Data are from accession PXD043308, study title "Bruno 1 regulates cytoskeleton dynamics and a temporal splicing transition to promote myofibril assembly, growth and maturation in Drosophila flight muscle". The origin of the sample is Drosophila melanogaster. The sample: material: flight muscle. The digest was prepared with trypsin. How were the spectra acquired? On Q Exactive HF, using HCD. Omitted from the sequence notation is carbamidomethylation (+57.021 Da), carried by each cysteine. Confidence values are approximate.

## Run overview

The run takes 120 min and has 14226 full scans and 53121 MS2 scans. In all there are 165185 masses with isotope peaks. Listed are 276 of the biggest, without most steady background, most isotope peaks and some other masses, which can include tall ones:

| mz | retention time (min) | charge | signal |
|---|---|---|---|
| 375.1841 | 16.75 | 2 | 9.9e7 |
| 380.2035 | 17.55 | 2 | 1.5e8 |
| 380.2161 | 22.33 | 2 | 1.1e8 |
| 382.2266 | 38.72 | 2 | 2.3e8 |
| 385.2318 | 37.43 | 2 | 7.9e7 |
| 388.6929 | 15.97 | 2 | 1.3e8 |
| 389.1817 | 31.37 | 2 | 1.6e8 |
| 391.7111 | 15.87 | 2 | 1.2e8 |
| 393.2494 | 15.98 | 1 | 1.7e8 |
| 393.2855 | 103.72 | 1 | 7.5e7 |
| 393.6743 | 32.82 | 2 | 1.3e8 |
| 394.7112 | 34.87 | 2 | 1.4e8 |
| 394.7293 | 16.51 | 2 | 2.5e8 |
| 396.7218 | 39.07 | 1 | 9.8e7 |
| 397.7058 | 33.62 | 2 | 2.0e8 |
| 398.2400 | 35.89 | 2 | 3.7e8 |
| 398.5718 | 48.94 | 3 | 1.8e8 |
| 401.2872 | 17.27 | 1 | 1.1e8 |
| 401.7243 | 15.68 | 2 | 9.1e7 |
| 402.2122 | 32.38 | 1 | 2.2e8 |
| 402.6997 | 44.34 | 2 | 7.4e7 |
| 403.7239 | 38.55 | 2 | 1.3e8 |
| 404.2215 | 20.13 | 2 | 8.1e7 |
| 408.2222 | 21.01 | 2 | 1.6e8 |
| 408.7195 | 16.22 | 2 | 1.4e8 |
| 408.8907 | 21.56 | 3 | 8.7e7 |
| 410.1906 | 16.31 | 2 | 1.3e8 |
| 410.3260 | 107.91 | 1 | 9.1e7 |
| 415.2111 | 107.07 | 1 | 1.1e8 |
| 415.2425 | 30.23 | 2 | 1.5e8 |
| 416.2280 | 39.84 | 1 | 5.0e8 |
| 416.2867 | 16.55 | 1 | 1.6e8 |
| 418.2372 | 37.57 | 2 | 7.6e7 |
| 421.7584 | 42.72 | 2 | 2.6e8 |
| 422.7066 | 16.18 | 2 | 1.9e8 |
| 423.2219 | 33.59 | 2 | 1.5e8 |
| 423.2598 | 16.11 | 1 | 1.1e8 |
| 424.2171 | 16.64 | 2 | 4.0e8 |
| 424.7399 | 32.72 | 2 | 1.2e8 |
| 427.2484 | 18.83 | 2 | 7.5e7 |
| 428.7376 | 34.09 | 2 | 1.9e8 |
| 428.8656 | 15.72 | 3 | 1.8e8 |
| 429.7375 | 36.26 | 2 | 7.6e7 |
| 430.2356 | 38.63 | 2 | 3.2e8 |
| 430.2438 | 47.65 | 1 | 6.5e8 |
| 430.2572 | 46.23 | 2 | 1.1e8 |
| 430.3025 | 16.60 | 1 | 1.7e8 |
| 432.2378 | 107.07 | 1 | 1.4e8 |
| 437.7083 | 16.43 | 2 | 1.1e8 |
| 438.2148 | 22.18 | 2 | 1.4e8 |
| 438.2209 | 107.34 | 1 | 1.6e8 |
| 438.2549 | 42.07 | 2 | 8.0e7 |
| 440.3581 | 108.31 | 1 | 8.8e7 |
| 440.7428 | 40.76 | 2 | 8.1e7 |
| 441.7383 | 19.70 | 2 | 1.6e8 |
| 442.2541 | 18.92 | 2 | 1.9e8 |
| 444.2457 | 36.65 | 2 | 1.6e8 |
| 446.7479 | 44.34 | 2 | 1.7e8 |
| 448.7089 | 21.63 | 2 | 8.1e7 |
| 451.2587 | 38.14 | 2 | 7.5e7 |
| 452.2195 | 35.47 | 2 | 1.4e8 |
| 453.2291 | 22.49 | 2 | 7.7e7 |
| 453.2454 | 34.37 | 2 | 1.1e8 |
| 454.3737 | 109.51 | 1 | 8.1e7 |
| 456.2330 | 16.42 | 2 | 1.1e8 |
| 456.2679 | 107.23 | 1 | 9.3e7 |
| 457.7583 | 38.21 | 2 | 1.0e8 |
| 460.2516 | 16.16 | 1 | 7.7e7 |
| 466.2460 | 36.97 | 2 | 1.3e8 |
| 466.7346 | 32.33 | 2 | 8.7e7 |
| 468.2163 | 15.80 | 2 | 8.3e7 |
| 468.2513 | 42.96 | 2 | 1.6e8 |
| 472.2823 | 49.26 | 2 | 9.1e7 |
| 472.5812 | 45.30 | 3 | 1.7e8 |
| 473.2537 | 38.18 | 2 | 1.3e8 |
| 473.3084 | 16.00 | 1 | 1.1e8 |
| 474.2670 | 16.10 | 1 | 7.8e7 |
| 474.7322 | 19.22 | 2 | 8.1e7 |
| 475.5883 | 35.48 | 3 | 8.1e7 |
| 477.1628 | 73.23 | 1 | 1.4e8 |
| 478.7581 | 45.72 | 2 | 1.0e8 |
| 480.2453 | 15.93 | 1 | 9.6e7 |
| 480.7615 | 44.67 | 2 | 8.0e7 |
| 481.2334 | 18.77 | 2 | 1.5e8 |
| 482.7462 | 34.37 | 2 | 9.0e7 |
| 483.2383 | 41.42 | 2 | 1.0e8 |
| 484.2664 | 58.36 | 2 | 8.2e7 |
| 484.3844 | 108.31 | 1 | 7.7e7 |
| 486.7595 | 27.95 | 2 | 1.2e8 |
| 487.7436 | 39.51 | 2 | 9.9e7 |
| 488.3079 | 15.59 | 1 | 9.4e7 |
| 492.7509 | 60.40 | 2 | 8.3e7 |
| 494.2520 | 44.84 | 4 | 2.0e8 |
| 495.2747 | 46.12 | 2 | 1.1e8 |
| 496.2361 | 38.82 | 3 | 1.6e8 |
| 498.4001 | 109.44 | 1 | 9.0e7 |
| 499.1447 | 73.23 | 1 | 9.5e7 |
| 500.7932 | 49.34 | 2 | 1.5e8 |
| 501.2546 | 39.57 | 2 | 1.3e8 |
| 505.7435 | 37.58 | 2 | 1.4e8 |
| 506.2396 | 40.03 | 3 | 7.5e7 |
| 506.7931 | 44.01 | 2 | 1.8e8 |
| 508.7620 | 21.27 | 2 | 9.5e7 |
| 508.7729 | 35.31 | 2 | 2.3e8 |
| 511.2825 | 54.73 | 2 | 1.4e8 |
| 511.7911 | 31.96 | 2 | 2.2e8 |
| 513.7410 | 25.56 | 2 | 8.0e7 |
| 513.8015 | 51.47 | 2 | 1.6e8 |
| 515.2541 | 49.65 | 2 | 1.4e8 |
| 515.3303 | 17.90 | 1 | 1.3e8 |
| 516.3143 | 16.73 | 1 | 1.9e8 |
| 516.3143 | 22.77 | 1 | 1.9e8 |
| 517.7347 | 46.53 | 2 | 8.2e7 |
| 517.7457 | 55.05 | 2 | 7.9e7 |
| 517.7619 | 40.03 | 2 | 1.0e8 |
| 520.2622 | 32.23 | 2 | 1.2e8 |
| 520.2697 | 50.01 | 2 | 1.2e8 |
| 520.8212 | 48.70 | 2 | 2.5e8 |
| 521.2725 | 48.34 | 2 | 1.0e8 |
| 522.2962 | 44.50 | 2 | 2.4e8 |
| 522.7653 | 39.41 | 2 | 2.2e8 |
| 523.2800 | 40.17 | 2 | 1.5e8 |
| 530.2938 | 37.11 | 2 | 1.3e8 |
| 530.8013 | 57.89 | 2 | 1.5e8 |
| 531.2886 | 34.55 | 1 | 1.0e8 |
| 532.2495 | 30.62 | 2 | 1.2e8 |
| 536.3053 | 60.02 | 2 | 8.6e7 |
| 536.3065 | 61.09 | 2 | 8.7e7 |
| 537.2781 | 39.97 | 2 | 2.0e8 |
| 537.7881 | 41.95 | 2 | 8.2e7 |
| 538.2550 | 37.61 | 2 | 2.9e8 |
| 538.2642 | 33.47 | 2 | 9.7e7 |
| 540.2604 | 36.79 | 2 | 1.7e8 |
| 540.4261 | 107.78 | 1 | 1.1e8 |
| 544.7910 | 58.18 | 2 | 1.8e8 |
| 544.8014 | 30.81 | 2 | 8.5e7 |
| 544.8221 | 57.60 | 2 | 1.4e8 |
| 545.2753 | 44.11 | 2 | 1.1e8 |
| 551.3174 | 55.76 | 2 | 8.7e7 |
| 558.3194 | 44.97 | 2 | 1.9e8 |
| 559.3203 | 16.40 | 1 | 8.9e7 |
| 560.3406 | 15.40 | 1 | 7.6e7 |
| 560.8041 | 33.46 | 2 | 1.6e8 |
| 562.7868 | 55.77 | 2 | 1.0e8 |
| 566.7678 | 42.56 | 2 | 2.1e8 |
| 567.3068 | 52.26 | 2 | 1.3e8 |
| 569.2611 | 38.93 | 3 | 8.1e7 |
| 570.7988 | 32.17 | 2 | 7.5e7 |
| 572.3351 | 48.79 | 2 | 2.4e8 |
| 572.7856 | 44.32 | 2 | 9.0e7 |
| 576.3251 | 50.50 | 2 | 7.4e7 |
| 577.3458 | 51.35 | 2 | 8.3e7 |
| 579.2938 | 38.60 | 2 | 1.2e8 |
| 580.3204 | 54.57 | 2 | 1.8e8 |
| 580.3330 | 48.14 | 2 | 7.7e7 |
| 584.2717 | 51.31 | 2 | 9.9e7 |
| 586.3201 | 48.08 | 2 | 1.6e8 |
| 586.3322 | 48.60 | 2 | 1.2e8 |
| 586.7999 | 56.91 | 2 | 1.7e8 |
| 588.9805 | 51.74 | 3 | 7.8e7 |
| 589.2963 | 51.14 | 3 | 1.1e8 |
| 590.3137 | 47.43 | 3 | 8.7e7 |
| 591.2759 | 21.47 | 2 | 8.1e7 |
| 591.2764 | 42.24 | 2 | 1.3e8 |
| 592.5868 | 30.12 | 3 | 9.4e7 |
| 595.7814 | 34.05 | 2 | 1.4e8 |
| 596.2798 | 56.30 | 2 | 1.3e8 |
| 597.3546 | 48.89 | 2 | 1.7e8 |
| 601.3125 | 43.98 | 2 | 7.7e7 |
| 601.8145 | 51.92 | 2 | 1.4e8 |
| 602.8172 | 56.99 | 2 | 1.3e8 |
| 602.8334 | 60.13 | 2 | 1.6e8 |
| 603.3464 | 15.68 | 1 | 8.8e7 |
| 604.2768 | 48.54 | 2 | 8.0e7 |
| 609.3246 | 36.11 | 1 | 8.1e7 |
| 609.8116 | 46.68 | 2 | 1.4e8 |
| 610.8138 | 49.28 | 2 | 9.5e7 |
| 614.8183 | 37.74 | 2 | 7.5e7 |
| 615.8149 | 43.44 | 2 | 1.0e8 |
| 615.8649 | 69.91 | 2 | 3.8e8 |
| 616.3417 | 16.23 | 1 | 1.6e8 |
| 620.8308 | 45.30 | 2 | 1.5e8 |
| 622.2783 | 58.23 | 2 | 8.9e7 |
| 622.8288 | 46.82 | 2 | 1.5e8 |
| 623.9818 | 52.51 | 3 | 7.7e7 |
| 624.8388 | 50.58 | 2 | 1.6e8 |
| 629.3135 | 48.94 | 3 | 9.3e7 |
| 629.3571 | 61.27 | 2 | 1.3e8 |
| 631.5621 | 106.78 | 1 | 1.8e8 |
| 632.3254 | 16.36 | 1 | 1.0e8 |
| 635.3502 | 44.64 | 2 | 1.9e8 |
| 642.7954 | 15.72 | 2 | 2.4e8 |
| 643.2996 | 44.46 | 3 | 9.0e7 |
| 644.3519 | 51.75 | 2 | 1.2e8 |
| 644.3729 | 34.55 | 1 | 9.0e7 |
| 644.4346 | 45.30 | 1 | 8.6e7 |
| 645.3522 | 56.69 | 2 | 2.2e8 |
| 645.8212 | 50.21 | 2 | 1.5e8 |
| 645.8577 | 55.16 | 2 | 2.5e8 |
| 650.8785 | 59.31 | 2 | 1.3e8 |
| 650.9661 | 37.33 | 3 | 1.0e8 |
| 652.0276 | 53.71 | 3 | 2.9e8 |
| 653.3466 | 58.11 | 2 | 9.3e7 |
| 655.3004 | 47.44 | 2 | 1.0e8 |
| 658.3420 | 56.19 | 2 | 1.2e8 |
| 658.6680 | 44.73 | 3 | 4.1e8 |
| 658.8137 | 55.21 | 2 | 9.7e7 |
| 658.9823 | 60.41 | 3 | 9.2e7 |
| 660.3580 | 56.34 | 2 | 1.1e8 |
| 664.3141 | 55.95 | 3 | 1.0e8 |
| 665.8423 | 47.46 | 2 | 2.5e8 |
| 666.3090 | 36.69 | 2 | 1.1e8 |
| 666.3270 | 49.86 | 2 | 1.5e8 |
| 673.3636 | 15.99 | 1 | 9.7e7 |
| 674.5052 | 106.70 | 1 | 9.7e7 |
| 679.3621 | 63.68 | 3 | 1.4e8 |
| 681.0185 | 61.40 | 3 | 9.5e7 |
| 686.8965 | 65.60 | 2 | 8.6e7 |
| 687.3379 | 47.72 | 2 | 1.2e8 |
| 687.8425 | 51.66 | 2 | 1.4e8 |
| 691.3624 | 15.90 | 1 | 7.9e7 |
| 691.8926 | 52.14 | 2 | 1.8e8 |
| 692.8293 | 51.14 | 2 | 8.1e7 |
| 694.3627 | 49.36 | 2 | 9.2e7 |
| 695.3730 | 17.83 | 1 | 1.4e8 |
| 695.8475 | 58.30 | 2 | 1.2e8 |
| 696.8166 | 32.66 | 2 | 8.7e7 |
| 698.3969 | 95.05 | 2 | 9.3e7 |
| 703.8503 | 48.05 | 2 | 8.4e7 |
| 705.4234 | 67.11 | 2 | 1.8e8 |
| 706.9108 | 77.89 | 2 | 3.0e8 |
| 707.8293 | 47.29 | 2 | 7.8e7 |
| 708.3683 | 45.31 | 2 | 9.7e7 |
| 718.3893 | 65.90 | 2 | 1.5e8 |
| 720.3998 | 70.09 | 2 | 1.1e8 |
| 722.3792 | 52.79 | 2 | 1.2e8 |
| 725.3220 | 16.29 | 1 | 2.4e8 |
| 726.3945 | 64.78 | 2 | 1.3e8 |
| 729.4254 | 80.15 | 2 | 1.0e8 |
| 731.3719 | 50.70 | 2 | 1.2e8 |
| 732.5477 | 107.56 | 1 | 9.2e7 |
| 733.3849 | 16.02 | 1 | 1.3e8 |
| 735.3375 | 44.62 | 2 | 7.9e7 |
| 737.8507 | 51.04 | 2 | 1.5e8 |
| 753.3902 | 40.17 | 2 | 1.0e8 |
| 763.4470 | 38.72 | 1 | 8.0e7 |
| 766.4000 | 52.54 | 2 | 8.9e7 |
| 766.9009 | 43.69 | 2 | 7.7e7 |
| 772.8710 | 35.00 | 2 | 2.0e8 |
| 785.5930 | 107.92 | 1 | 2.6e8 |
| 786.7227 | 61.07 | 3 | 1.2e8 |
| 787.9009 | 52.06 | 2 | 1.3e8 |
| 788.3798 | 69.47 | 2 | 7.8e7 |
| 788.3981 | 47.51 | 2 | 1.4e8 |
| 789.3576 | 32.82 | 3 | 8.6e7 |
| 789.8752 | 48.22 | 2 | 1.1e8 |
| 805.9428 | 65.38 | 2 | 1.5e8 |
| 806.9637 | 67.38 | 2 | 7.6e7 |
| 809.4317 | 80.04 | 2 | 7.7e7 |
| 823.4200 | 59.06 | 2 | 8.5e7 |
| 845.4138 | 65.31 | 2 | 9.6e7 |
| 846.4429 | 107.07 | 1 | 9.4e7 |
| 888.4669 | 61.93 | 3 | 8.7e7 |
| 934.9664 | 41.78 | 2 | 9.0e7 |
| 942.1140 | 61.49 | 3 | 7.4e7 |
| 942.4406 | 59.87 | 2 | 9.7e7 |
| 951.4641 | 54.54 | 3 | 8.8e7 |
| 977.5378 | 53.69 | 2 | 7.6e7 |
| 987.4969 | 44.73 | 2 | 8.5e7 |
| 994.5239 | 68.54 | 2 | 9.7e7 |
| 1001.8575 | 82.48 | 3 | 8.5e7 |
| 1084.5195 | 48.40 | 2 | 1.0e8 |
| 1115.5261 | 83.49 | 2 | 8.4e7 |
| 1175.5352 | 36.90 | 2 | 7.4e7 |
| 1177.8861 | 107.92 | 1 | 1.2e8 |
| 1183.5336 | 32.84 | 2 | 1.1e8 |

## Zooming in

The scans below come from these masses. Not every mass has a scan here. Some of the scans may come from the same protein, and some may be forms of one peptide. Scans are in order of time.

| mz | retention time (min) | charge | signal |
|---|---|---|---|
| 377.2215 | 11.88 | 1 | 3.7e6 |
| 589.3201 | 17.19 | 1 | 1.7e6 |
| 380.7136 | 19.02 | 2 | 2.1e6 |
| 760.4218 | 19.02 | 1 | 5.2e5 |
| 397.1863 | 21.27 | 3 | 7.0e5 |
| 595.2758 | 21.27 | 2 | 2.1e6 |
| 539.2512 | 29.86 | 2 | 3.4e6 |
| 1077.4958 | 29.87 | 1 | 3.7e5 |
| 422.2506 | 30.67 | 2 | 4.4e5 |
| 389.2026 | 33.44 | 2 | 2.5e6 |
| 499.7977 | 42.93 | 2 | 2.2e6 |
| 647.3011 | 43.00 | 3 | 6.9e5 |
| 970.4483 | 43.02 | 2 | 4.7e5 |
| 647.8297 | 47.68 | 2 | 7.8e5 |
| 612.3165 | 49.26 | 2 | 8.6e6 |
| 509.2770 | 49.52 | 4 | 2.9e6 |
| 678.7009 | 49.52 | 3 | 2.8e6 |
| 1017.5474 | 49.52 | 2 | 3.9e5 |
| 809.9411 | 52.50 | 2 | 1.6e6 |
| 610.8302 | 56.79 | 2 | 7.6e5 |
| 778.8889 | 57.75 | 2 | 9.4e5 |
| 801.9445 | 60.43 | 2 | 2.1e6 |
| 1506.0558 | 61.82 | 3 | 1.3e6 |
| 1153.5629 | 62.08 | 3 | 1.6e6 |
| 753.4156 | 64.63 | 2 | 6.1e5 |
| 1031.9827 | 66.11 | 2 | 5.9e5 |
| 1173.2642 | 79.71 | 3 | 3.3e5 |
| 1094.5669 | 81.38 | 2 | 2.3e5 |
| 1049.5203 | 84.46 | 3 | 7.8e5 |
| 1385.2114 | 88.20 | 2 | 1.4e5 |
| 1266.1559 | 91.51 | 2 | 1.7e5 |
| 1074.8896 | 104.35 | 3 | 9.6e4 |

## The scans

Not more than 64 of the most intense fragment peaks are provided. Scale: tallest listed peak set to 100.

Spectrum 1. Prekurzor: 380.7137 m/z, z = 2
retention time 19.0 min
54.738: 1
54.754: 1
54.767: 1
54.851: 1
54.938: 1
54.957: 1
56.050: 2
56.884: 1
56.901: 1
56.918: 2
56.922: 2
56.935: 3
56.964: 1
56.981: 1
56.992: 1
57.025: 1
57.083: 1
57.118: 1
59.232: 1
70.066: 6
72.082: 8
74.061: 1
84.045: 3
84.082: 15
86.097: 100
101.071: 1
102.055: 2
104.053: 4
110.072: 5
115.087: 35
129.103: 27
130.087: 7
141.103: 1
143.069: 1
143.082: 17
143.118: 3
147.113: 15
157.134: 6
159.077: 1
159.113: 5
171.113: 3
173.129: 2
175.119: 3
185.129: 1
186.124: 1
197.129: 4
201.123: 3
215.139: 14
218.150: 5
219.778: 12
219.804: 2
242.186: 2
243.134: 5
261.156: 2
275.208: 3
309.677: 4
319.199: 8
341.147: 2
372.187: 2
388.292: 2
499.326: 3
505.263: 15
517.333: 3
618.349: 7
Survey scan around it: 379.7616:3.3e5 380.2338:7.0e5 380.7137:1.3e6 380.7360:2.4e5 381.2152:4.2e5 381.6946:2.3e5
Leading candidate: AALGETAK
P(correct): 0.98
Other possibilities: n/a
Fragment annotation: imm. T = 74.061 | imm. E-H2O = 84.045 | imm. K-NH3 = 84.082 | imm. L/I = 86.097 | imm. E = 102.055 | a2 = 115.087 | y1-H2O = 129.103 | y1-NH3 = 130.087 | b2 = 143.082 | int(LG-CO) = 143.118 | y1 = 147.113 | int(AL-CO) = 157.134 | int(LG) = 171.113 | int(AL) = 185.129 | y2-NH3 = 201.123 | y2 = 218.150 | y6++ = 309.677 | y3 = 319.199 | y5 = 505.263 | y6 = 618.349

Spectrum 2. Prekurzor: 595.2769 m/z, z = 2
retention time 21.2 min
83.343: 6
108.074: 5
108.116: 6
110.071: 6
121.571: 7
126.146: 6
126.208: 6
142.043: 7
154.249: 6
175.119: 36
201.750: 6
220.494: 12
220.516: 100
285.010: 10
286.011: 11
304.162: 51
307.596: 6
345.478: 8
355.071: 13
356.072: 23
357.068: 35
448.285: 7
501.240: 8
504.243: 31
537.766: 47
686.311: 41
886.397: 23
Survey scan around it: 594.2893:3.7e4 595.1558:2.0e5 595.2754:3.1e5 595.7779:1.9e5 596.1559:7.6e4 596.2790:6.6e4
Leading candidate: DREVADAEER
P(correct): 0.90
Other possibilities: n/a
Fragment annotation: y1 = 175.119 | y2 = 304.162 | y4 = 504.243 | y9++ = 537.766 | b6 = 686.311 | b8 = 886.397

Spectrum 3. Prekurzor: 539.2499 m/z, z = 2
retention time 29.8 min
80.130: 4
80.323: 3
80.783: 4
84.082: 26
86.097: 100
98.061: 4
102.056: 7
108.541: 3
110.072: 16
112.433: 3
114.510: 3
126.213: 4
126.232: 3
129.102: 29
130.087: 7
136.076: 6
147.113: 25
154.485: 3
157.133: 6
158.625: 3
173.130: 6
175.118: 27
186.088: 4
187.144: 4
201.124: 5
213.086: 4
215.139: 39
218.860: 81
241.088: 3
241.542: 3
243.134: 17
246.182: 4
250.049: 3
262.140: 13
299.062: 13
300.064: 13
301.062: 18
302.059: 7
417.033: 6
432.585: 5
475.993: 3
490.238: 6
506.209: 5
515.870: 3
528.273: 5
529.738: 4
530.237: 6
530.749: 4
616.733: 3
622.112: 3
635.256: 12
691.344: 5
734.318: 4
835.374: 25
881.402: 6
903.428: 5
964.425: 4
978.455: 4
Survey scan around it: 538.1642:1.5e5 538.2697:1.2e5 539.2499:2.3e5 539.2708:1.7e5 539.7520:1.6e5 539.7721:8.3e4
Leading candidate: IETVEEDDK
P(correct): 0.99
Other possibilities: n/a
Fragment annotation: imm. K-NH3 = 84.082 | imm. L/I = 86.097 | imm. E = 102.056 | y1-H2O = 129.102 | y1-NH3 = 130.087 | y1 = 147.113 | a2 = 215.139 | b2 = 243.134 | y2 = 262.140 | y4 = 506.209 | precursor-H2O++ = 530.237 | y5 = 635.256 | y6 = 734.318 | y7 = 835.374 | y8 = 964.425

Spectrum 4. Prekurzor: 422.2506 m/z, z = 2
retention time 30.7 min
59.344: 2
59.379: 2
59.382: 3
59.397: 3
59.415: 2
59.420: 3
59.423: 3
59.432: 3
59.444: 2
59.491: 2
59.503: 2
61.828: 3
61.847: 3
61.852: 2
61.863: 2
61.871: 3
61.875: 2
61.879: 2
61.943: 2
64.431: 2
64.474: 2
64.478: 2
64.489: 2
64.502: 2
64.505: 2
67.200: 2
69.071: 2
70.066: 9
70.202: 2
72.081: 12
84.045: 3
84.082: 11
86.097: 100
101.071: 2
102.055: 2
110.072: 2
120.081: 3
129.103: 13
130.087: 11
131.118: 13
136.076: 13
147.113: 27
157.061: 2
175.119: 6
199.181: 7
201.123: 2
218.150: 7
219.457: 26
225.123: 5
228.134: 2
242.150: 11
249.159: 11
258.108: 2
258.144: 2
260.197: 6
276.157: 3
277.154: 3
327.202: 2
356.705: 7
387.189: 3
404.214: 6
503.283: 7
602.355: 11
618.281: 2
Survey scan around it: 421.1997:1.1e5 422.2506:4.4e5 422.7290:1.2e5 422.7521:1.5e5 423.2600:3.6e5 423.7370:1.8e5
Leading candidate: IQVVQEK
P(correct): 0.99
Other possibilities: n/a
Fragment annotation: imm. V = 72.081 | imm. E-H2O = 84.045 | imm. K-NH3 = 84.082 | imm. L/I = 86.097 | imm. Q = 101.071 | imm. E = 102.055 | y1-H2O = 129.103 | y1-NH3 = 130.087 | y1 = 147.113 | b2-NH3 = 225.123 | int(QV) = 228.134 | b2 = 242.150 | int(QE) = 258.108 | y2-H2O = 258.144 | y2 = 276.157 | int(QVV) = 327.202 | y6-H2O++ = 356.705 | y3-NH3 = 387.189 | y3 = 404.214 | y4 = 503.283 | y5 = 602.355

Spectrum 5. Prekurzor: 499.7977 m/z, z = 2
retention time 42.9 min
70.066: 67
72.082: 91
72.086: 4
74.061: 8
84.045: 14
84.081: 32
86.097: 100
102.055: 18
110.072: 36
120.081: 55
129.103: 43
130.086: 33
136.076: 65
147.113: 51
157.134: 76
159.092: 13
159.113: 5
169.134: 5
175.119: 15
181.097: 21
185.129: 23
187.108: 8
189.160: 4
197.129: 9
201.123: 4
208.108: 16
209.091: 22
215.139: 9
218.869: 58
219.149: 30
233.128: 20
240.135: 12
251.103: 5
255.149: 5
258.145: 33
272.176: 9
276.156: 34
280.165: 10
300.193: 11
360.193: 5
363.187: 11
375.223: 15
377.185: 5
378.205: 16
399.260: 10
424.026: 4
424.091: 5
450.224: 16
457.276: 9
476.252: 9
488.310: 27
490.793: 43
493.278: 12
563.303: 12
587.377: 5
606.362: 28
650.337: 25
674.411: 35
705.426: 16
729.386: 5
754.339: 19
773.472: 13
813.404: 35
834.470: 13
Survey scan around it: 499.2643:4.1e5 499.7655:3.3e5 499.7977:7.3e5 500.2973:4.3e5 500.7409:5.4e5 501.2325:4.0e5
Leading candidate: QPVSVLVEK
P(correct): 0.99
Other possibilities: n/a
Fragment annotation: imm. P = 70.066 | imm. V = 72.082 | imm. E-H2O = 84.045 | imm. K-NH3 = 84.081 | imm. L/I = 86.097 | imm. E = 102.055 | y1-H2O = 129.103 | y1-NH3 = 130.086 | y1 = 147.113 | int(VS-CO) = 159.113 | int(PV-CO) = 169.134 | int(VS) = 187.108 | int(PV) = 197.129 | b2-H2O = 208.108 | b2-NH3 = 209.091 | y2-H2O = 258.145 | y2 = 276.156 | int(SVL) = 300.193 | y3 = 375.223 | int(VSVL) = 399.260 | y4 = 488.310 | precursor-H2O++ = 490.793 | b5-H2O = 493.278 | y5 = 587.377 | b6-H2O = 606.362 | y6 = 674.411 | b7-H2O = 705.426 | y7 = 773.472 | b8-H2O = 834.470

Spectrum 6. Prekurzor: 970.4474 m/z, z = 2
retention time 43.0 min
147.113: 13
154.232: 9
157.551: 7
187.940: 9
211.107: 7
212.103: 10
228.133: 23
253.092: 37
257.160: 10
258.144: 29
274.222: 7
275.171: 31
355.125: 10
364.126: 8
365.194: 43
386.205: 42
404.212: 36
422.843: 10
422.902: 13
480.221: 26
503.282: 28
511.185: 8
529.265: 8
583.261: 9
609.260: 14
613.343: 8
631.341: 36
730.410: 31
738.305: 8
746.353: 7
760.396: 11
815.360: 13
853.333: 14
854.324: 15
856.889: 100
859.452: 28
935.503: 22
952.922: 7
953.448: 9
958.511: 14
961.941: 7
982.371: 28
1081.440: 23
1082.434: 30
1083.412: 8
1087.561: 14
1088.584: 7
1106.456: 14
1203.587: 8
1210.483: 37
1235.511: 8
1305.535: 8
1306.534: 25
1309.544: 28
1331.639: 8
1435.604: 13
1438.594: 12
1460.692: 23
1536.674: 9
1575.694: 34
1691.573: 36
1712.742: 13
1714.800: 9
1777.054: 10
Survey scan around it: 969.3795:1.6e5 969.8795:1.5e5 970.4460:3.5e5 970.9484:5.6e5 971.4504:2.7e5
Leading candidate: VQHDEEDEVEVQVEQK
P(correct): 0.99
Other possibilities: n/a
Fragment annotation: y1 = 147.113 | b2-NH3 = 211.107 | b2 = 228.133 | int(HD) = 253.092 | y2-H2O = 257.160 | y2-NH3 = 258.144 | y2 = 275.171 | b3 = 365.194 | y3-H2O = 386.205 | y3 = 404.212 | b4 = 480.221 | y4 = 503.282 | b5 = 609.260 | y5 = 631.341 | y6 = 730.410 | b6 = 738.305 | b7 = 853.333 | y14++ = 856.889 | y7 = 859.452 | y8 = 958.511 | precursor-NH3++ = 961.941 | b8 = 982.371 | b9 = 1081.440 | y9 = 1087.561 | b10 = 1210.483 | b11 = 1309.544 | y11 = 1331.639 | y12 = 1460.692 | b13 = 1536.674 | y13 = 1575.694 | y14 = 1712.742

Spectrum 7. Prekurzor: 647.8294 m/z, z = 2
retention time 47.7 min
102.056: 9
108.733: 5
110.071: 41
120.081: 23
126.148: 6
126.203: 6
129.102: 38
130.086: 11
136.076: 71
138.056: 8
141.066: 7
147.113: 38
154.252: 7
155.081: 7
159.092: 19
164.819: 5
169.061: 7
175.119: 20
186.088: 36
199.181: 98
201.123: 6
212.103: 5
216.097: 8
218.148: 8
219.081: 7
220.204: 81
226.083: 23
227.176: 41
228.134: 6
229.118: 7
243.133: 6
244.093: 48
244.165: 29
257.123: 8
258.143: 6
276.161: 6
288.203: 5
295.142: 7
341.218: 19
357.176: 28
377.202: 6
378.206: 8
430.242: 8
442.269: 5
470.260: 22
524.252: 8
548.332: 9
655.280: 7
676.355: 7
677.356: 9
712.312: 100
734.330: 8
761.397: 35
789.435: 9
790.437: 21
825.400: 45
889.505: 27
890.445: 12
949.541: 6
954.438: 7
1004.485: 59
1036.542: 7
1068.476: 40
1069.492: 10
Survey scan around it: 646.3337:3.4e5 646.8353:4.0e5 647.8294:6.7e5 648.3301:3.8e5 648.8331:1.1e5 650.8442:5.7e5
Leading candidate: LINEIGMTM(ox)TR
P(correct): 0.90
Other possibilities: LINEIGM(ox)TMTR (confidence 0.10)
Fragment annotation, assuming the first: imm. E = 102.056 | y1 = 175.119 | a2 = 199.181 | b2 = 227.176 | b3 = 341.218 | int(INE) = 357.176 | a4 = 442.269 | b4 = 470.260 | y4 = 524.252 | y6 = 712.312 | y7-CH4SO = 761.397 | y7 = 825.400 | y8-CH4SO = 890.445 | y8 = 954.438 | y9-CH4SO = 1004.485 | y9 = 1068.476

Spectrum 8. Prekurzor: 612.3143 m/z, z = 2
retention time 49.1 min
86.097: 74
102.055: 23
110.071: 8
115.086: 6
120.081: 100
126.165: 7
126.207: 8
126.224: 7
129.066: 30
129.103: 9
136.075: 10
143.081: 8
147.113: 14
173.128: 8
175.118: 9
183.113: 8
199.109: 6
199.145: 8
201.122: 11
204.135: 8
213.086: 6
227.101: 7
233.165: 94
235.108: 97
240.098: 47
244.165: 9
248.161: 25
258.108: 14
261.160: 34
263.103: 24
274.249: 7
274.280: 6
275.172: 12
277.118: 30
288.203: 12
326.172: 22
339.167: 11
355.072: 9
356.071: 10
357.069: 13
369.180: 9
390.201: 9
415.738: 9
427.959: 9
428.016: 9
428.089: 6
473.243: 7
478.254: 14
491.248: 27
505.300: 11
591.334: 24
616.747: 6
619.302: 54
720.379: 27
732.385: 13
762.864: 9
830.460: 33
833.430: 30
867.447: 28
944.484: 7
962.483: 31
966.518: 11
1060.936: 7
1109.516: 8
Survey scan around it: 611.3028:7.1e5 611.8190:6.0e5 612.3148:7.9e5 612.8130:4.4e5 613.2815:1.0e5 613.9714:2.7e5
Leading candidate: EQVFEITETK
P(correct): 0.99
Other possibilities: n/a
Fragment annotation: imm. L/I = 86.097 | a1 = 102.055 | imm. F = 120.081 | y1-H2O = 129.103 | y1 = 147.113 | b2-H2O = 240.098 | y2 = 248.161 | b2 = 258.108 | b3-H2O = 339.167 | int(FEI) = 390.201 | y4 = 478.254 | int(FEIT) = 491.248 | y5 = 591.334 | y6 = 720.379 | y7 = 867.447 | y8 = 966.518

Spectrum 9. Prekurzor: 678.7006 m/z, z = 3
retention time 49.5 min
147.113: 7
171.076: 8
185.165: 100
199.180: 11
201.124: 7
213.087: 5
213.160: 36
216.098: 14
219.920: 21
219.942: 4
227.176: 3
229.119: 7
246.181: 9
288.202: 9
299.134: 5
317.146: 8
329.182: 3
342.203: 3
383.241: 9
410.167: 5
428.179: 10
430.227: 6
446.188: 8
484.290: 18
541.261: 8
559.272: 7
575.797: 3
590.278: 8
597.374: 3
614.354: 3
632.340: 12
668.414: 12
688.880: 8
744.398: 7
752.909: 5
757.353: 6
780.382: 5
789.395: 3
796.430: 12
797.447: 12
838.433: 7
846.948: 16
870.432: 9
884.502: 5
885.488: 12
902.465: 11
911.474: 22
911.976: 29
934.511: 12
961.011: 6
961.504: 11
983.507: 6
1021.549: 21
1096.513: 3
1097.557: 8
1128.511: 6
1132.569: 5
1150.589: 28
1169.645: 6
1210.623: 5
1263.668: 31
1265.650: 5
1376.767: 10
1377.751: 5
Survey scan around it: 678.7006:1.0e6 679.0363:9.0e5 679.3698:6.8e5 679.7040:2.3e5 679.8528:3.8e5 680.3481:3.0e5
Leading candidate: IVETSQIIESHEAITHVK
P(correct): 0.99
Other possibilities: n/a
Fragment annotation: y1 = 147.113 | a2 = 185.165 | int(II-CO) = 199.180 | int(VE-CO) = 201.124 | b2 = 213.160 | int(SQ) = 216.098 | int(II) = 227.176 | int(VE) = 229.119 | y2 = 246.181 | int(TSQ-H2O) = 299.134 | int(TSQ) = 317.146 | int(SQI) = 329.182 | b3 = 342.203 | y3 = 383.241 | int(TSQI) = 430.227 | int(ETSQ) = 446.188 | y4 = 484.290 | y10++ = 575.797 | y5 = 597.374 | y11++ = 632.340 | y6 = 668.414 | y12++ = 688.880 | y13-NH3++ = 744.398 | y13++ = 752.909 | y14++ = 796.430 | y7 = 797.447 | y15-NH3++ = 838.433 | y15++ = 846.948 | b8 = 884.502 | y16-H2O++ = 902.465 | y16++ = 911.474 | y16++ 13C = 911.976 | y8 = 934.511 | y17++ = 961.011 | y9 = 1021.549 | y10-H2O = 1132.569 | y10 = 1150.589 | y11 = 1263.668 | y12 = 1376.767

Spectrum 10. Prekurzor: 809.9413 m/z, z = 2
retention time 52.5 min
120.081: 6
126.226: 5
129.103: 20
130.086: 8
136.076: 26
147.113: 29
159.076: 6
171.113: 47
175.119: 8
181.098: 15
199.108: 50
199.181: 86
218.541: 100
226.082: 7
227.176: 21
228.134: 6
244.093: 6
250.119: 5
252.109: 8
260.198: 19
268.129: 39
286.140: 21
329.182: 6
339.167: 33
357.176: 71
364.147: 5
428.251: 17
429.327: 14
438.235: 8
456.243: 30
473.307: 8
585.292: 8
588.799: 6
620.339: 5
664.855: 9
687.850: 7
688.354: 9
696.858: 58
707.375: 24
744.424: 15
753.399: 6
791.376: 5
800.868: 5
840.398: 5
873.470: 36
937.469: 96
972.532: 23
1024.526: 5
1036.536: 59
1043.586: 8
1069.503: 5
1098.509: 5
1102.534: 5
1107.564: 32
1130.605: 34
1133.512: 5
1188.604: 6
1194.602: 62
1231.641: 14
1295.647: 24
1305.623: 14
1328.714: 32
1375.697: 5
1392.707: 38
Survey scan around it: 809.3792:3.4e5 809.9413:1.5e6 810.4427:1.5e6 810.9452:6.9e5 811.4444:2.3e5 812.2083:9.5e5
Leading candidate: IIPTSAVETSM(ox)NVIK
P(correct): 0.99
Other possibilities: n/a
Fragment annotation: y1-H2O = 129.103 | y1-NH3 = 130.086 | y1 = 147.113 | int(SA) = 159.076 | int(AV) = 171.113 | int(PT-H2O) = 181.098 | int(PT) = 199.108 | a2 = 199.181 | b2 = 227.176 | y2 = 260.198 | int(PTS-H2O) = 268.129 | int(PTS) = 286.140 | int(PTSA) = 357.176 | int(PTSAV) = 456.243 | y4 = 473.307 | int(PTSAVE) = 585.292 | y11-H2O++ = 588.799 | y5 = 620.339 | y13-CH4SO++ = 664.855 | y13-H2O++ = 687.850 | y13-NH3++ = 688.354 | y13++ = 696.858 | y6 = 707.375 | y7-CH4SO = 744.424 | y14++ = 753.399 | y8-CH4SO = 873.470 | y8 = 937.469 | y9-CH4SO = 972.532 | y9 = 1036.536 | y10 = 1107.564 | y11-CH4SO = 1130.605 | y11 = 1194.602 | y12 = 1295.647 | y13-CH4SO = 1328.714 | y13-NH3 = 1375.697 | y13 = 1392.707

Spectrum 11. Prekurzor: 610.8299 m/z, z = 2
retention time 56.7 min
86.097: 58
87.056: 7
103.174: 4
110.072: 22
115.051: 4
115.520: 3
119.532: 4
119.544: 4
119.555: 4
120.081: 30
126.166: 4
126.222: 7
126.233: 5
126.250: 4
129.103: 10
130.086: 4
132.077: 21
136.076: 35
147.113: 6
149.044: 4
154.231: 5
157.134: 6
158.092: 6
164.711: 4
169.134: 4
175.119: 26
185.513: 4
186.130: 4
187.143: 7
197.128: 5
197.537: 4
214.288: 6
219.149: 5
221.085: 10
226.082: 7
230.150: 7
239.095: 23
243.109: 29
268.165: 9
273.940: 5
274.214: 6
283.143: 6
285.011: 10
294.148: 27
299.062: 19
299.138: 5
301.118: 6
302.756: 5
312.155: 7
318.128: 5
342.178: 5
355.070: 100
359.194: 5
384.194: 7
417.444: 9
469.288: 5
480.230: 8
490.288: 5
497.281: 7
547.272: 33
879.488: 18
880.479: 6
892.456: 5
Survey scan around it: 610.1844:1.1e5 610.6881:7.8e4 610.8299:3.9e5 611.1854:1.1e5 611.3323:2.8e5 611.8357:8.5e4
Leading candidate: NQVFEIIETK
P(correct): 0.90
Other possibilities: n/a
Fragment annotation: imm. L/I = 86.097 | a1 = 87.056 | imm. F = 120.081 | y1-H2O = 129.103 | y1-NH3 = 130.086 | y1 = 147.113 | b2-NH3 = 226.082 | y2-H2O = 230.150 | b2 = 243.109 | b3 = 342.178 | y3-H2O = 359.194 | y4 = 490.288 | y7 = 879.488

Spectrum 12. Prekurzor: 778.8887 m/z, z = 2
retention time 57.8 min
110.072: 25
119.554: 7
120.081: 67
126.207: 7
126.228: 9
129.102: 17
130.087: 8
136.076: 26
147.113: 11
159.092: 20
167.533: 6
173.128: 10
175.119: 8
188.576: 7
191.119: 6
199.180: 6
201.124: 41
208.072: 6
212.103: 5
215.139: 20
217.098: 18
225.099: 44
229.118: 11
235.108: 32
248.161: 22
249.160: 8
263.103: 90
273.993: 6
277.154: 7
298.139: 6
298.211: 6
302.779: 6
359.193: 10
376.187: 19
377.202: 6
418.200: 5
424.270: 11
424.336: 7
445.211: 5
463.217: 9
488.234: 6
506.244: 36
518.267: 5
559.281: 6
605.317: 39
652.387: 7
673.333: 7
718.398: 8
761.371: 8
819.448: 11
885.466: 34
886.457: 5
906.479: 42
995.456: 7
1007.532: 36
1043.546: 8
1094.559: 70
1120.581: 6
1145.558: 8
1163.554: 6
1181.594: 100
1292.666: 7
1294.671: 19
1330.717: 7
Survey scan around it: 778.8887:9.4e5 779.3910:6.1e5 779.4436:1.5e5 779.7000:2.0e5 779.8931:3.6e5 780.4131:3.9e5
Leading candidate: FDISSTSTIVEETK
P(correct): 0.99
Other possibilities: n/a
Fragment annotation: imm. F = 120.081 | y1-H2O = 129.102 | y1-NH3 = 130.087 | y1 = 147.113 | int(IS-CO) = 173.128 | int(IS) = 201.124 | int(TI) = 215.139 | int(DI) = 229.118 | a2 = 235.108 | y2 = 248.161 | b2 = 263.103 | y3-H2O = 359.193 | b3 = 376.187 | y3 = 377.202 | b4-H2O = 445.211 | b4 = 463.217 | y4-H2O = 488.234 | y4 = 506.244 | y5 = 605.317 | y6 = 718.398 | y7 = 819.448 | y8 = 906.479 | y9 = 1007.532 | y10 = 1094.559 | y11 = 1181.594 | y12 = 1294.671

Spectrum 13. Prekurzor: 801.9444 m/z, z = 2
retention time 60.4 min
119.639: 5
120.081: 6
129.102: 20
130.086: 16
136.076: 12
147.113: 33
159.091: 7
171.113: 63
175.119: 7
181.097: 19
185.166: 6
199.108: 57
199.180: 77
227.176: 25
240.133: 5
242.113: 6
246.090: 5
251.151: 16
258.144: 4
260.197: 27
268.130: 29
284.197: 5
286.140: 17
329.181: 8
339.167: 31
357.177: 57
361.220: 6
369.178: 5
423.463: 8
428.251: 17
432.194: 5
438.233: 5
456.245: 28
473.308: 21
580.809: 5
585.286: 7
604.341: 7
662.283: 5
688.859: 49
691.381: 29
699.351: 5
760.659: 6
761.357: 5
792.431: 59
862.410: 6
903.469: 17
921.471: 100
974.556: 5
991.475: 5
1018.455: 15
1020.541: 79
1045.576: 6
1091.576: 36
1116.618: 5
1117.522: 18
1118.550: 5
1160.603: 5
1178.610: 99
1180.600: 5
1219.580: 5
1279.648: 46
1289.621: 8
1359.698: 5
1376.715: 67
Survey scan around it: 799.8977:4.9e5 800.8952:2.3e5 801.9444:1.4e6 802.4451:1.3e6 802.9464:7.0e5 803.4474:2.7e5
Relative to scan 10, the neutral mass is about 15.99 Da lighter. Shared peaks include that scan's b2, y1, y2 and y4. Shifted by that mass: that scan's y6 to 691.381, y8 to 921.471, y9 to 1020.541, y10 to 1091.576, y11 to 1178.610.
Leading candidate: IIPTSAVETSMNVIK
P(correct): 0.99
Other possibilities: n/a
Fragment annotation: y1-H2O = 129.102 | y1-NH3 = 130.086 | y1 = 147.113 | int(AV) = 171.113 | int(PT-H2O) = 181.097 | int(PT) = 199.108 | a2 = 199.180 | b2 = 227.176 | int(SAV-H2O) = 240.133 | int(MN) = 246.090 | int(SAV) = 258.144 | y2 = 260.197 | int(PTS-H2O) = 268.130 | int(PTS) = 286.140 | int(PTSA) = 357.177 | int(SMNV) = 432.194 | int(PTSAV) = 456.245 | y4 = 473.308 | y11-H2O++ = 580.809 | int(PTSAVE) = 585.286 | y13++ = 688.859 | y6 = 691.381 | y7 = 792.431 | y8-H2O = 903.469 | y8 = 921.471 | y9 = 1020.541 | y10 = 1091.576 | y11-H2O = 1160.603 | y11 = 1178.610 | y12 = 1279.648 | y13 = 1376.715

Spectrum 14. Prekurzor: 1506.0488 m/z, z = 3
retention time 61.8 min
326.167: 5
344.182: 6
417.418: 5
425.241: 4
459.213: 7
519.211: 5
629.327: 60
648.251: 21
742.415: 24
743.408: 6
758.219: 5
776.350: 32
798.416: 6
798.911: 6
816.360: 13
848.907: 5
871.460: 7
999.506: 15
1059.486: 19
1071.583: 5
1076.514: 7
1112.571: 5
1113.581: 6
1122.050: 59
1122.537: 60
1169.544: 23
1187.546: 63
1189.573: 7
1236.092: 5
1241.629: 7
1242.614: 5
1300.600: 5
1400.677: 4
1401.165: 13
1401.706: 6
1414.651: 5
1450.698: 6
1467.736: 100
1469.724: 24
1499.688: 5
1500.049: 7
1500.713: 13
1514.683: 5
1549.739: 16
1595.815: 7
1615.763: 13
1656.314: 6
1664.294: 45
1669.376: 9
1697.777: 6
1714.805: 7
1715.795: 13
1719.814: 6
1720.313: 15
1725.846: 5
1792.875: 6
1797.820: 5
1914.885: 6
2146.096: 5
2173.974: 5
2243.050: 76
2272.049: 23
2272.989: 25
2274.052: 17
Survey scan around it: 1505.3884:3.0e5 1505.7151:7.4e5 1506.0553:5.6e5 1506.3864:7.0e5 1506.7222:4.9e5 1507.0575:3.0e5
Leading candidate: IETVEEDDKQPETTVTVEEVPYEEEKPEEIQELPEEVR with an M+2 precursor
P(correct): 0.90
Other possibilities: n/a
Fragment annotation: b3-H2O = 326.167 | b3 = 344.182 | b4-H2O = 425.241 | int(PYEE) = 519.211 | y5 = 629.327 | int(PYEEE) = 648.251 | y6 = 742.415 | int(PYEEEK) = 776.350 | y13++ = 798.416 | y13++ 13C = 798.911 | b7 = 816.360 | b15-H2O++ = 848.907 | y7 = 871.460 | y8 = 999.506 | b9 = 1059.486 | y18++ = 1122.050 | b10-H2O = 1169.544 | b10 = 1187.546 | y20++ = 1236.092 | y10 = 1241.629 | y21++ = 1300.600 | y23++ = 1400.677 | y12-NH3 = 1450.698 | y12 = 1467.736 | precursor-NH3+++ = 1499.688 | y25++ = 1500.713 | b13 = 1514.683 | y13 = 1595.815 | b14 = 1615.763 | y28++ = 1664.294 | b15-NH3 = 1697.777 | b15 = 1714.805 | b15 13C = 1715.795 | y29-NH3++ = 1719.814 | y29-NH3++ 13C = 1720.313 | b16-H2O = 1797.820 | b17 = 1914.885 | y18 = 2243.050 | b20 = 2272.049

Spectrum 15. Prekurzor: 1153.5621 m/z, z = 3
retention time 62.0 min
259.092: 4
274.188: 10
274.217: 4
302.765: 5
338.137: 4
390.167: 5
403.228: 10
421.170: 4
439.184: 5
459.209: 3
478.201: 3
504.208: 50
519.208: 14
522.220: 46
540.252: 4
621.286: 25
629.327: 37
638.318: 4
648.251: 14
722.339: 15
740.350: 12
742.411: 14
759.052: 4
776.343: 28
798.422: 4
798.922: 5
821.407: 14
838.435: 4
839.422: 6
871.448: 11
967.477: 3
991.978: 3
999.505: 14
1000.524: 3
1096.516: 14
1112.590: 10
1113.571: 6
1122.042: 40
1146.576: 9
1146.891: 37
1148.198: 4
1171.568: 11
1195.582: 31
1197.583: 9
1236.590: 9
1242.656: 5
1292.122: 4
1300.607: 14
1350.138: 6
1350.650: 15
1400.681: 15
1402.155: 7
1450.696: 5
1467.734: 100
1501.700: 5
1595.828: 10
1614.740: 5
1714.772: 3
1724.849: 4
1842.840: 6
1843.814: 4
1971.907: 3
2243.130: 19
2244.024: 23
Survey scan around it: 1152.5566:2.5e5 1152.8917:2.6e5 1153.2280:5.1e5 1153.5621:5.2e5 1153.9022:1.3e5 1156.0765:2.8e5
Leading candidate: QPETTVTVEEVPYEEEKPEEIQELPEEVR with an M+3 precursor
P(correct): 0.99
Other possibilities: n/a
Fragment annotation: int(EE) = 259.092 | y2 = 274.188 | b3-NH3 = 338.137 | int(PYE) = 390.167 | y3 = 403.228 | b4-NH3 = 439.184 | int(TVEE) = 459.209 | int(PYEE) = 519.208 | y5 = 629.327 | b6-H2O = 638.318 | int(PYEEE) = 648.251 | b7-NH3 = 740.350 | y6 = 742.411 | int(PYEEEK) = 776.343 | y13++ = 798.422 | y13++ 13C = 798.922 | b8-H2O = 838.435 | b8-NH3 = 839.422 | y7 = 871.448 | b9-H2O = 967.477 | y16++ = 991.978 | y8 = 999.505 | b10-H2O = 1096.516 | y9 = 1112.590 | y18++ = 1122.042 | precursor-H2O+++ = 1146.576 | precursor-NH3+++ = 1146.891 | y19++ = 1171.568 | b11-H2O = 1195.582 | y21-NH3++ = 1292.122 | y21++ = 1300.607 | y22++ = 1350.138 | y22++ 13C = 1350.650 | y23++ = 1400.681 | y12-NH3 = 1450.696 | y12 = 1467.734 | y13 = 1595.828 | b15-NH3 = 1714.772 | y14 = 1724.849 | b16-H2O = 1842.840 | b16-NH3 = 1843.814 | b17-NH3 = 1971.907

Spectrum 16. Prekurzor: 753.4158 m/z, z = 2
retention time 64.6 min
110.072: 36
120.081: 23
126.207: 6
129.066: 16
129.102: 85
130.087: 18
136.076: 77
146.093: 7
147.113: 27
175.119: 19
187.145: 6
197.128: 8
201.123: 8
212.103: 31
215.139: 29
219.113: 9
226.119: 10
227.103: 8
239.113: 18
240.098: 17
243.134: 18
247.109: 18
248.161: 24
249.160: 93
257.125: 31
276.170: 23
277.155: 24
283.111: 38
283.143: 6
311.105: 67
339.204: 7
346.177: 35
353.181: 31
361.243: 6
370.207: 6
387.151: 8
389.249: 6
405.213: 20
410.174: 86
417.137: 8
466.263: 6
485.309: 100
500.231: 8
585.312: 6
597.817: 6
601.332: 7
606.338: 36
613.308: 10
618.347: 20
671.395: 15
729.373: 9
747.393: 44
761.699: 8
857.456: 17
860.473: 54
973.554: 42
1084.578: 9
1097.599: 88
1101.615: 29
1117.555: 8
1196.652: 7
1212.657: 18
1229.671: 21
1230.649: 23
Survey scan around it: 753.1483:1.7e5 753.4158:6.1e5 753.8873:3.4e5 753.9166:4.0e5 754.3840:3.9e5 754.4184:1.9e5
Leading candidate: YIQQLIEQEITK
P(correct): 0.99
Other possibilities: n/a
Fragment annotation: y1-H2O = 129.102 | y1-NH3 = 130.087 | imm. Y = 136.076 | y1 = 147.113 | y2 = 248.161 | a2 = 249.160 | b2 = 277.155 | y3 = 361.243 | int(IQQ) = 370.207 | int(EQE) = 387.151 | b3 = 405.213 | int(IEQE) = 500.231 | y10-H2O++ = 606.338 | y5 = 618.347 | y6-H2O = 729.373 | y6 = 747.393 | y7 = 860.473 | y8 = 973.554 | y9-NH3 = 1084.578 | y9 = 1101.615 | y10-NH3 = 1212.657 | y10 = 1229.671

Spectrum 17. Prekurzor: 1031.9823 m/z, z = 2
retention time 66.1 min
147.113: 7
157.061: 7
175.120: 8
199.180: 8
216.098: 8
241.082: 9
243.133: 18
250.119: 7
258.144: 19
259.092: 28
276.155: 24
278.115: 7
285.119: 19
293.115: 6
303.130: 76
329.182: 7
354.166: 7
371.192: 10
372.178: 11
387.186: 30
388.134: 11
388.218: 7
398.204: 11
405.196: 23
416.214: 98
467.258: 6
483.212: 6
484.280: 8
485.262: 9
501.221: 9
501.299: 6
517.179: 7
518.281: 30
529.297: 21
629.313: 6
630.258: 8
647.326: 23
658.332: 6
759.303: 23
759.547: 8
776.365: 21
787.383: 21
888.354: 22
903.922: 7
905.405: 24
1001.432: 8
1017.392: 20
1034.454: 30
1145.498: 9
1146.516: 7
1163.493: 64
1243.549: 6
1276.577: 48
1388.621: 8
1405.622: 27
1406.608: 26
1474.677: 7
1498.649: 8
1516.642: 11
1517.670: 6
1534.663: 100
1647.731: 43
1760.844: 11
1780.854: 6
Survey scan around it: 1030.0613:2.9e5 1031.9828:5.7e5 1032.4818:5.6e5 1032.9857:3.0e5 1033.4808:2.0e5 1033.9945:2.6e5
Leading candidate: SSQLIEEIEEEEEIEEK
P(correct): 0.99
Other possibilities: n/a
Fragment annotation: y1 = 147.113 | b2-H2O = 157.061 | int(SQ) = 216.098 | int(EE-H2O) = 241.082 | int(IE) = 243.133 | y2-H2O = 258.144 | int(EE) = 259.092 | y2 = 276.155 | b3-H2O = 285.119 | b3 = 303.130 | int(SQL) = 329.182 | int(IEE-H2O) = 354.166 | int(IEE) = 372.178 | y3-H2O = 387.186 | int(EEE) = 388.134 | a4 = 388.218 | b4-H2O = 398.204 | y3 = 405.196 | b4 = 416.214 | int(LIEE) = 485.262 | int(EEIE) = 501.221 | a5 = 501.299 | int(EEEE) = 517.179 | y4 = 518.281 | b5 = 529.297 | y5-H2O = 629.313 | y5 = 647.326 | b6 = 658.332 | y6 = 776.365 | b7 = 787.383 | y7 = 905.405 | y8 = 1034.454 | y9 = 1163.493 | y10 = 1276.577 | y11 = 1405.622 | y12-H2O = 1516.642 | y12 = 1534.663 | y13 = 1647.731 | y14 = 1760.844

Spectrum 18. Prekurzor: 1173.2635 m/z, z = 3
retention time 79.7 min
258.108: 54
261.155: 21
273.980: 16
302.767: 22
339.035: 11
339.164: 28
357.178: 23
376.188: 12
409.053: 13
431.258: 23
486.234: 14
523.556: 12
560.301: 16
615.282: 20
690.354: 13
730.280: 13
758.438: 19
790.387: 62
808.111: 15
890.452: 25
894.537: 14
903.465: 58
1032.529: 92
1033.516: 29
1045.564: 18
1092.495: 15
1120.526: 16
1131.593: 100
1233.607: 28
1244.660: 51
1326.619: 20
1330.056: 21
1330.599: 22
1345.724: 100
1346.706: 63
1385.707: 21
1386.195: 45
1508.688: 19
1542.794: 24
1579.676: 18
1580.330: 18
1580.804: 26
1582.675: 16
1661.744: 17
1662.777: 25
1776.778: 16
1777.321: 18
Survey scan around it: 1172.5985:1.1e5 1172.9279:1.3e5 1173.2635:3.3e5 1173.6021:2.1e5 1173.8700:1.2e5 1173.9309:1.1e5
Leading candidate: EQVFEITETRPSDEPLAEVTIVELTEEGLNK with an M+2 precursor
P(correct): 0.90
Other possibilities: n/a
Fragment annotation: b2 = 258.108 | y2 = 261.155 | b3-H2O = 339.164 | b3 = 357.178 | int(VFE) = 376.188 | y4 = 431.258 | b4-H2O = 486.234 | y5 = 560.301 | b5-H2O = 615.282 | y7 = 790.387 | y8 = 903.465 | y9 = 1032.529 | y10 = 1131.593 | b10 = 1233.607 | y11 = 1244.660 | y12 = 1345.724 | y25++ = 1385.707 | y28++ = 1580.330 | b14 = 1661.744

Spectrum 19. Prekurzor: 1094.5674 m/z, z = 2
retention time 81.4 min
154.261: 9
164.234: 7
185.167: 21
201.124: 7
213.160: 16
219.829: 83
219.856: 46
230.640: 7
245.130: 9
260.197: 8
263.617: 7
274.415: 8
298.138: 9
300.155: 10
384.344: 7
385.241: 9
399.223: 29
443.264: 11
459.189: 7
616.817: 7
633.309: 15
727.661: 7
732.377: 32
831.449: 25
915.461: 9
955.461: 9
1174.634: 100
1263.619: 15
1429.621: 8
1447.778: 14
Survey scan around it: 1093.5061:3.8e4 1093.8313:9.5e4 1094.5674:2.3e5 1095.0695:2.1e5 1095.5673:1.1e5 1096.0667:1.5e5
Leading candidate: VLADLNDCLPFVVVEEDLK
P(correct): 0.90
Other possibilities: n/a
Fragment annotation: a2 = 185.167 | b2 = 213.160 | int(PF) = 245.130 | y2 = 260.197 | int(LAD) = 300.155 | b4 = 399.223 | int(PFVV) = 443.264 | y5 = 633.309 | y6 = 732.377 | y7 = 831.449 | y10 = 1174.634

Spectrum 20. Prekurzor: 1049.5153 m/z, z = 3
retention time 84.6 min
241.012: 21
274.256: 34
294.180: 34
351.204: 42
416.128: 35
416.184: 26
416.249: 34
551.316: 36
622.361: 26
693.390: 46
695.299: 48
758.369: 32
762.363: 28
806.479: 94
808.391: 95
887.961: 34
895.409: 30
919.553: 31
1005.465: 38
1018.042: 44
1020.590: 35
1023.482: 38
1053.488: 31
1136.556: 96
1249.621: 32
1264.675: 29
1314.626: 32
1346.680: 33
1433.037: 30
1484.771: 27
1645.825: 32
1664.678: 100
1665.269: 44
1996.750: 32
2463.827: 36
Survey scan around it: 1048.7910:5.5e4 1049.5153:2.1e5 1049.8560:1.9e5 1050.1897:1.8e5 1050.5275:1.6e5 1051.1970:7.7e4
Leading candidate: EGHEELISQILSESSNEDETILAATVGFK
P(correct): 0.99
Other possibilities: n/a
Fragment annotation: y2 = 294.180 | y3 = 351.204 | y5 = 551.316 | y6 = 622.361 | y7 = 693.390 | b6 = 695.299 | y8 = 806.479 | b7 = 808.391 | b8 = 895.409 | y9 = 919.553 | b9-H2O = 1005.465 | y10 = 1020.590 | b9 = 1023.482 | b10 = 1136.556 | b11 = 1249.621 | y12 = 1264.675

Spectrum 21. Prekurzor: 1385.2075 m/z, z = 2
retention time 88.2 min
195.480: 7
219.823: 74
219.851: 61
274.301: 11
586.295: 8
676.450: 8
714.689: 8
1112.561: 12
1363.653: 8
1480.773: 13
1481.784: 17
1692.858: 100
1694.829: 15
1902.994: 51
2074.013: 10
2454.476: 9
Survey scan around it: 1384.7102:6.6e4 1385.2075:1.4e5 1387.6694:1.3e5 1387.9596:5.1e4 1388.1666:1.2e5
Leading candidate: FSIQFAGNPIPDIQWYFNNVQLR with an M+2 precursor
P(correct): 0.60
Other possibilities: n/a
Fragment annotation: y11 = 1480.773 | y11 13C = 1481.784 | y13 = 1692.858 | y15 = 1902.994 | y17 = 2074.013

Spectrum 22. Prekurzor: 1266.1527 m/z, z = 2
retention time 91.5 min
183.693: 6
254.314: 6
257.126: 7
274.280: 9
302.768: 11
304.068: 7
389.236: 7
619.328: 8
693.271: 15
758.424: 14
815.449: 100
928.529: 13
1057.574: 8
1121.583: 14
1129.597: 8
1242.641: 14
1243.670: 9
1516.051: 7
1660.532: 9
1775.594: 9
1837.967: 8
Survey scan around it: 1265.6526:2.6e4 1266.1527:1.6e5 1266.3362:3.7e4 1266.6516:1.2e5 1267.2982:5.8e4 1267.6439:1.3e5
Leading candidate: DDLDAYIQQLINAEIPVTELEK with an M+1 precursor
P(correct): 0.90
Other possibilities: n/a
Fragment annotation: int(QQ) = 257.126 | y3 = 389.236 | y5 = 619.328 | b6 = 693.271 | y7 = 815.449 | y8 = 928.529 | y9 = 1057.574 | y11 = 1242.641

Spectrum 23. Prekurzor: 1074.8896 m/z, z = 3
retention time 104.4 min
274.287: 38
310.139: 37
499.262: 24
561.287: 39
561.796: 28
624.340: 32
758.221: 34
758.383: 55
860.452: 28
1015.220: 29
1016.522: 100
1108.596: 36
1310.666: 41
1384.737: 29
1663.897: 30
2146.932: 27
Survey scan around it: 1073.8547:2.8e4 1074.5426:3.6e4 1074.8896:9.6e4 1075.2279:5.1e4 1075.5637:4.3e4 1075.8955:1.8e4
Leading candidate: APENVILIEEMAPETVIENIVNEIGEEVK with an M+1 precursor
P(correct): 0.55
Other possibilities: n/a
Fragment annotation: y5 = 561.287 | b6 = 624.340 | y9 = 1016.522 | b10 = 1108.596 | b12 = 1310.666

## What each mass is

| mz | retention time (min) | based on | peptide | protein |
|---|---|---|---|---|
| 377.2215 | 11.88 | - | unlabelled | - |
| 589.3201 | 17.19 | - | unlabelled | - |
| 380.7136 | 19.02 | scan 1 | AALGETAK | sls |
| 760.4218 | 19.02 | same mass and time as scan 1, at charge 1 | AALGETAK | sls |
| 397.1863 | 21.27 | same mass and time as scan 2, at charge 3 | DREVADAEER | sls |
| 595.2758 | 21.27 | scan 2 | DREVADAEER | sls |
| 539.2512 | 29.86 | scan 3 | IETVEEDDK | sls |
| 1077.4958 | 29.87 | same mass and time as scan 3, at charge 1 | IETVEEDDK | sls |
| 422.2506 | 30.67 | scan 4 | IQVVQEK | sls |
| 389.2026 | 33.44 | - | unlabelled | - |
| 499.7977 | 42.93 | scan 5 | QPVSVLVEK | sls |
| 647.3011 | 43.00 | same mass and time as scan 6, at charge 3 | VQHDEEDEVEVQVEQK | sls |
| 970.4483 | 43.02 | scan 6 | VQHDEEDEVEVQVEQK | sls |
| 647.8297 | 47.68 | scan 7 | LINEIGMTM(ox)TR (site uncertain) | sls |
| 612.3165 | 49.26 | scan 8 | EQVFEITETK | sls |
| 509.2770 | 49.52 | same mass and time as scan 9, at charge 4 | IVETSQIIESHEAITHVK | sls |
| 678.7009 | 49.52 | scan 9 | IVETSQIIESHEAITHVK | sls |
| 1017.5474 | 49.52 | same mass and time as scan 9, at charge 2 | IVETSQIIESHEAITHVK | sls |
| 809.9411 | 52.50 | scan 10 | IIPTSAVETSM(ox)NVIK | sls |
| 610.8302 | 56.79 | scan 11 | NQVFEIIETK | sls |
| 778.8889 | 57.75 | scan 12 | FDISSTSTIVEETK | sls |
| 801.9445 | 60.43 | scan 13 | IIPTSAVETSMNVIK | sls |
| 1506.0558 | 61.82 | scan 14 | IETVEEDDKQPETTVTVEEVPYEEEKPEEIQELPEEVR with an M+2 precursor | sls |
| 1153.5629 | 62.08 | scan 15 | QPETTVTVEEVPYEEEKPEEIQELPEEVR with an M+3 precursor | sls |
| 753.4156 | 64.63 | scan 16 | YIQQLIEQEITK | sls |
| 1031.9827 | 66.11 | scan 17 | SSQLIEEIEEEEEIEEK | sls |
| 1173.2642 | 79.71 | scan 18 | EQVFEITETRPSDEPLAEVTIVELTEEGLNK with an M+2 precursor | sls |
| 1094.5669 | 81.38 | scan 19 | VLADLNDCLPFVVVEEDLK | sls |
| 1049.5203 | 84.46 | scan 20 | EGHEELISQILSESSNEDETILAATVGFK | sls |
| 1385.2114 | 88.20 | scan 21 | FSIQFAGNPIPDIQWYFNNVQLR with an M+2 precursor (uncertain) | sls, if the peptide is right |
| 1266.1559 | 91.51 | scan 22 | DDLDAYIQQLINAEIPVTELEK with an M+1 precursor | sls |
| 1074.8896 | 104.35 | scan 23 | APENVILIEEMAPETVIENIVNEIGEEVK with an M+1 precursor (uncertain) | sls, if the peptide is right |

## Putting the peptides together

- Scans 1, 2, 3, 4, 5, 6, 7, 8, 9, 10, 11, 12, 13, 14, 15, 16, 17, 18, 19, 20 and 22: 20 peptides of Titin (sls, Q9I7U4). These scans cover residues 7200-7207, 7263-7273, 7276-7289, 7322-7336, 7339-7347, 7358-7400, 7508-7536, 7574-7591, 9339-9347, 9410-9447, 12400-12421, 12522-12540, 12850-12856, 13023-13032, 13144-13174, 13258-13267 and 13456-13467 of its 18141 residues. Scans 21 and 23 may belong here too.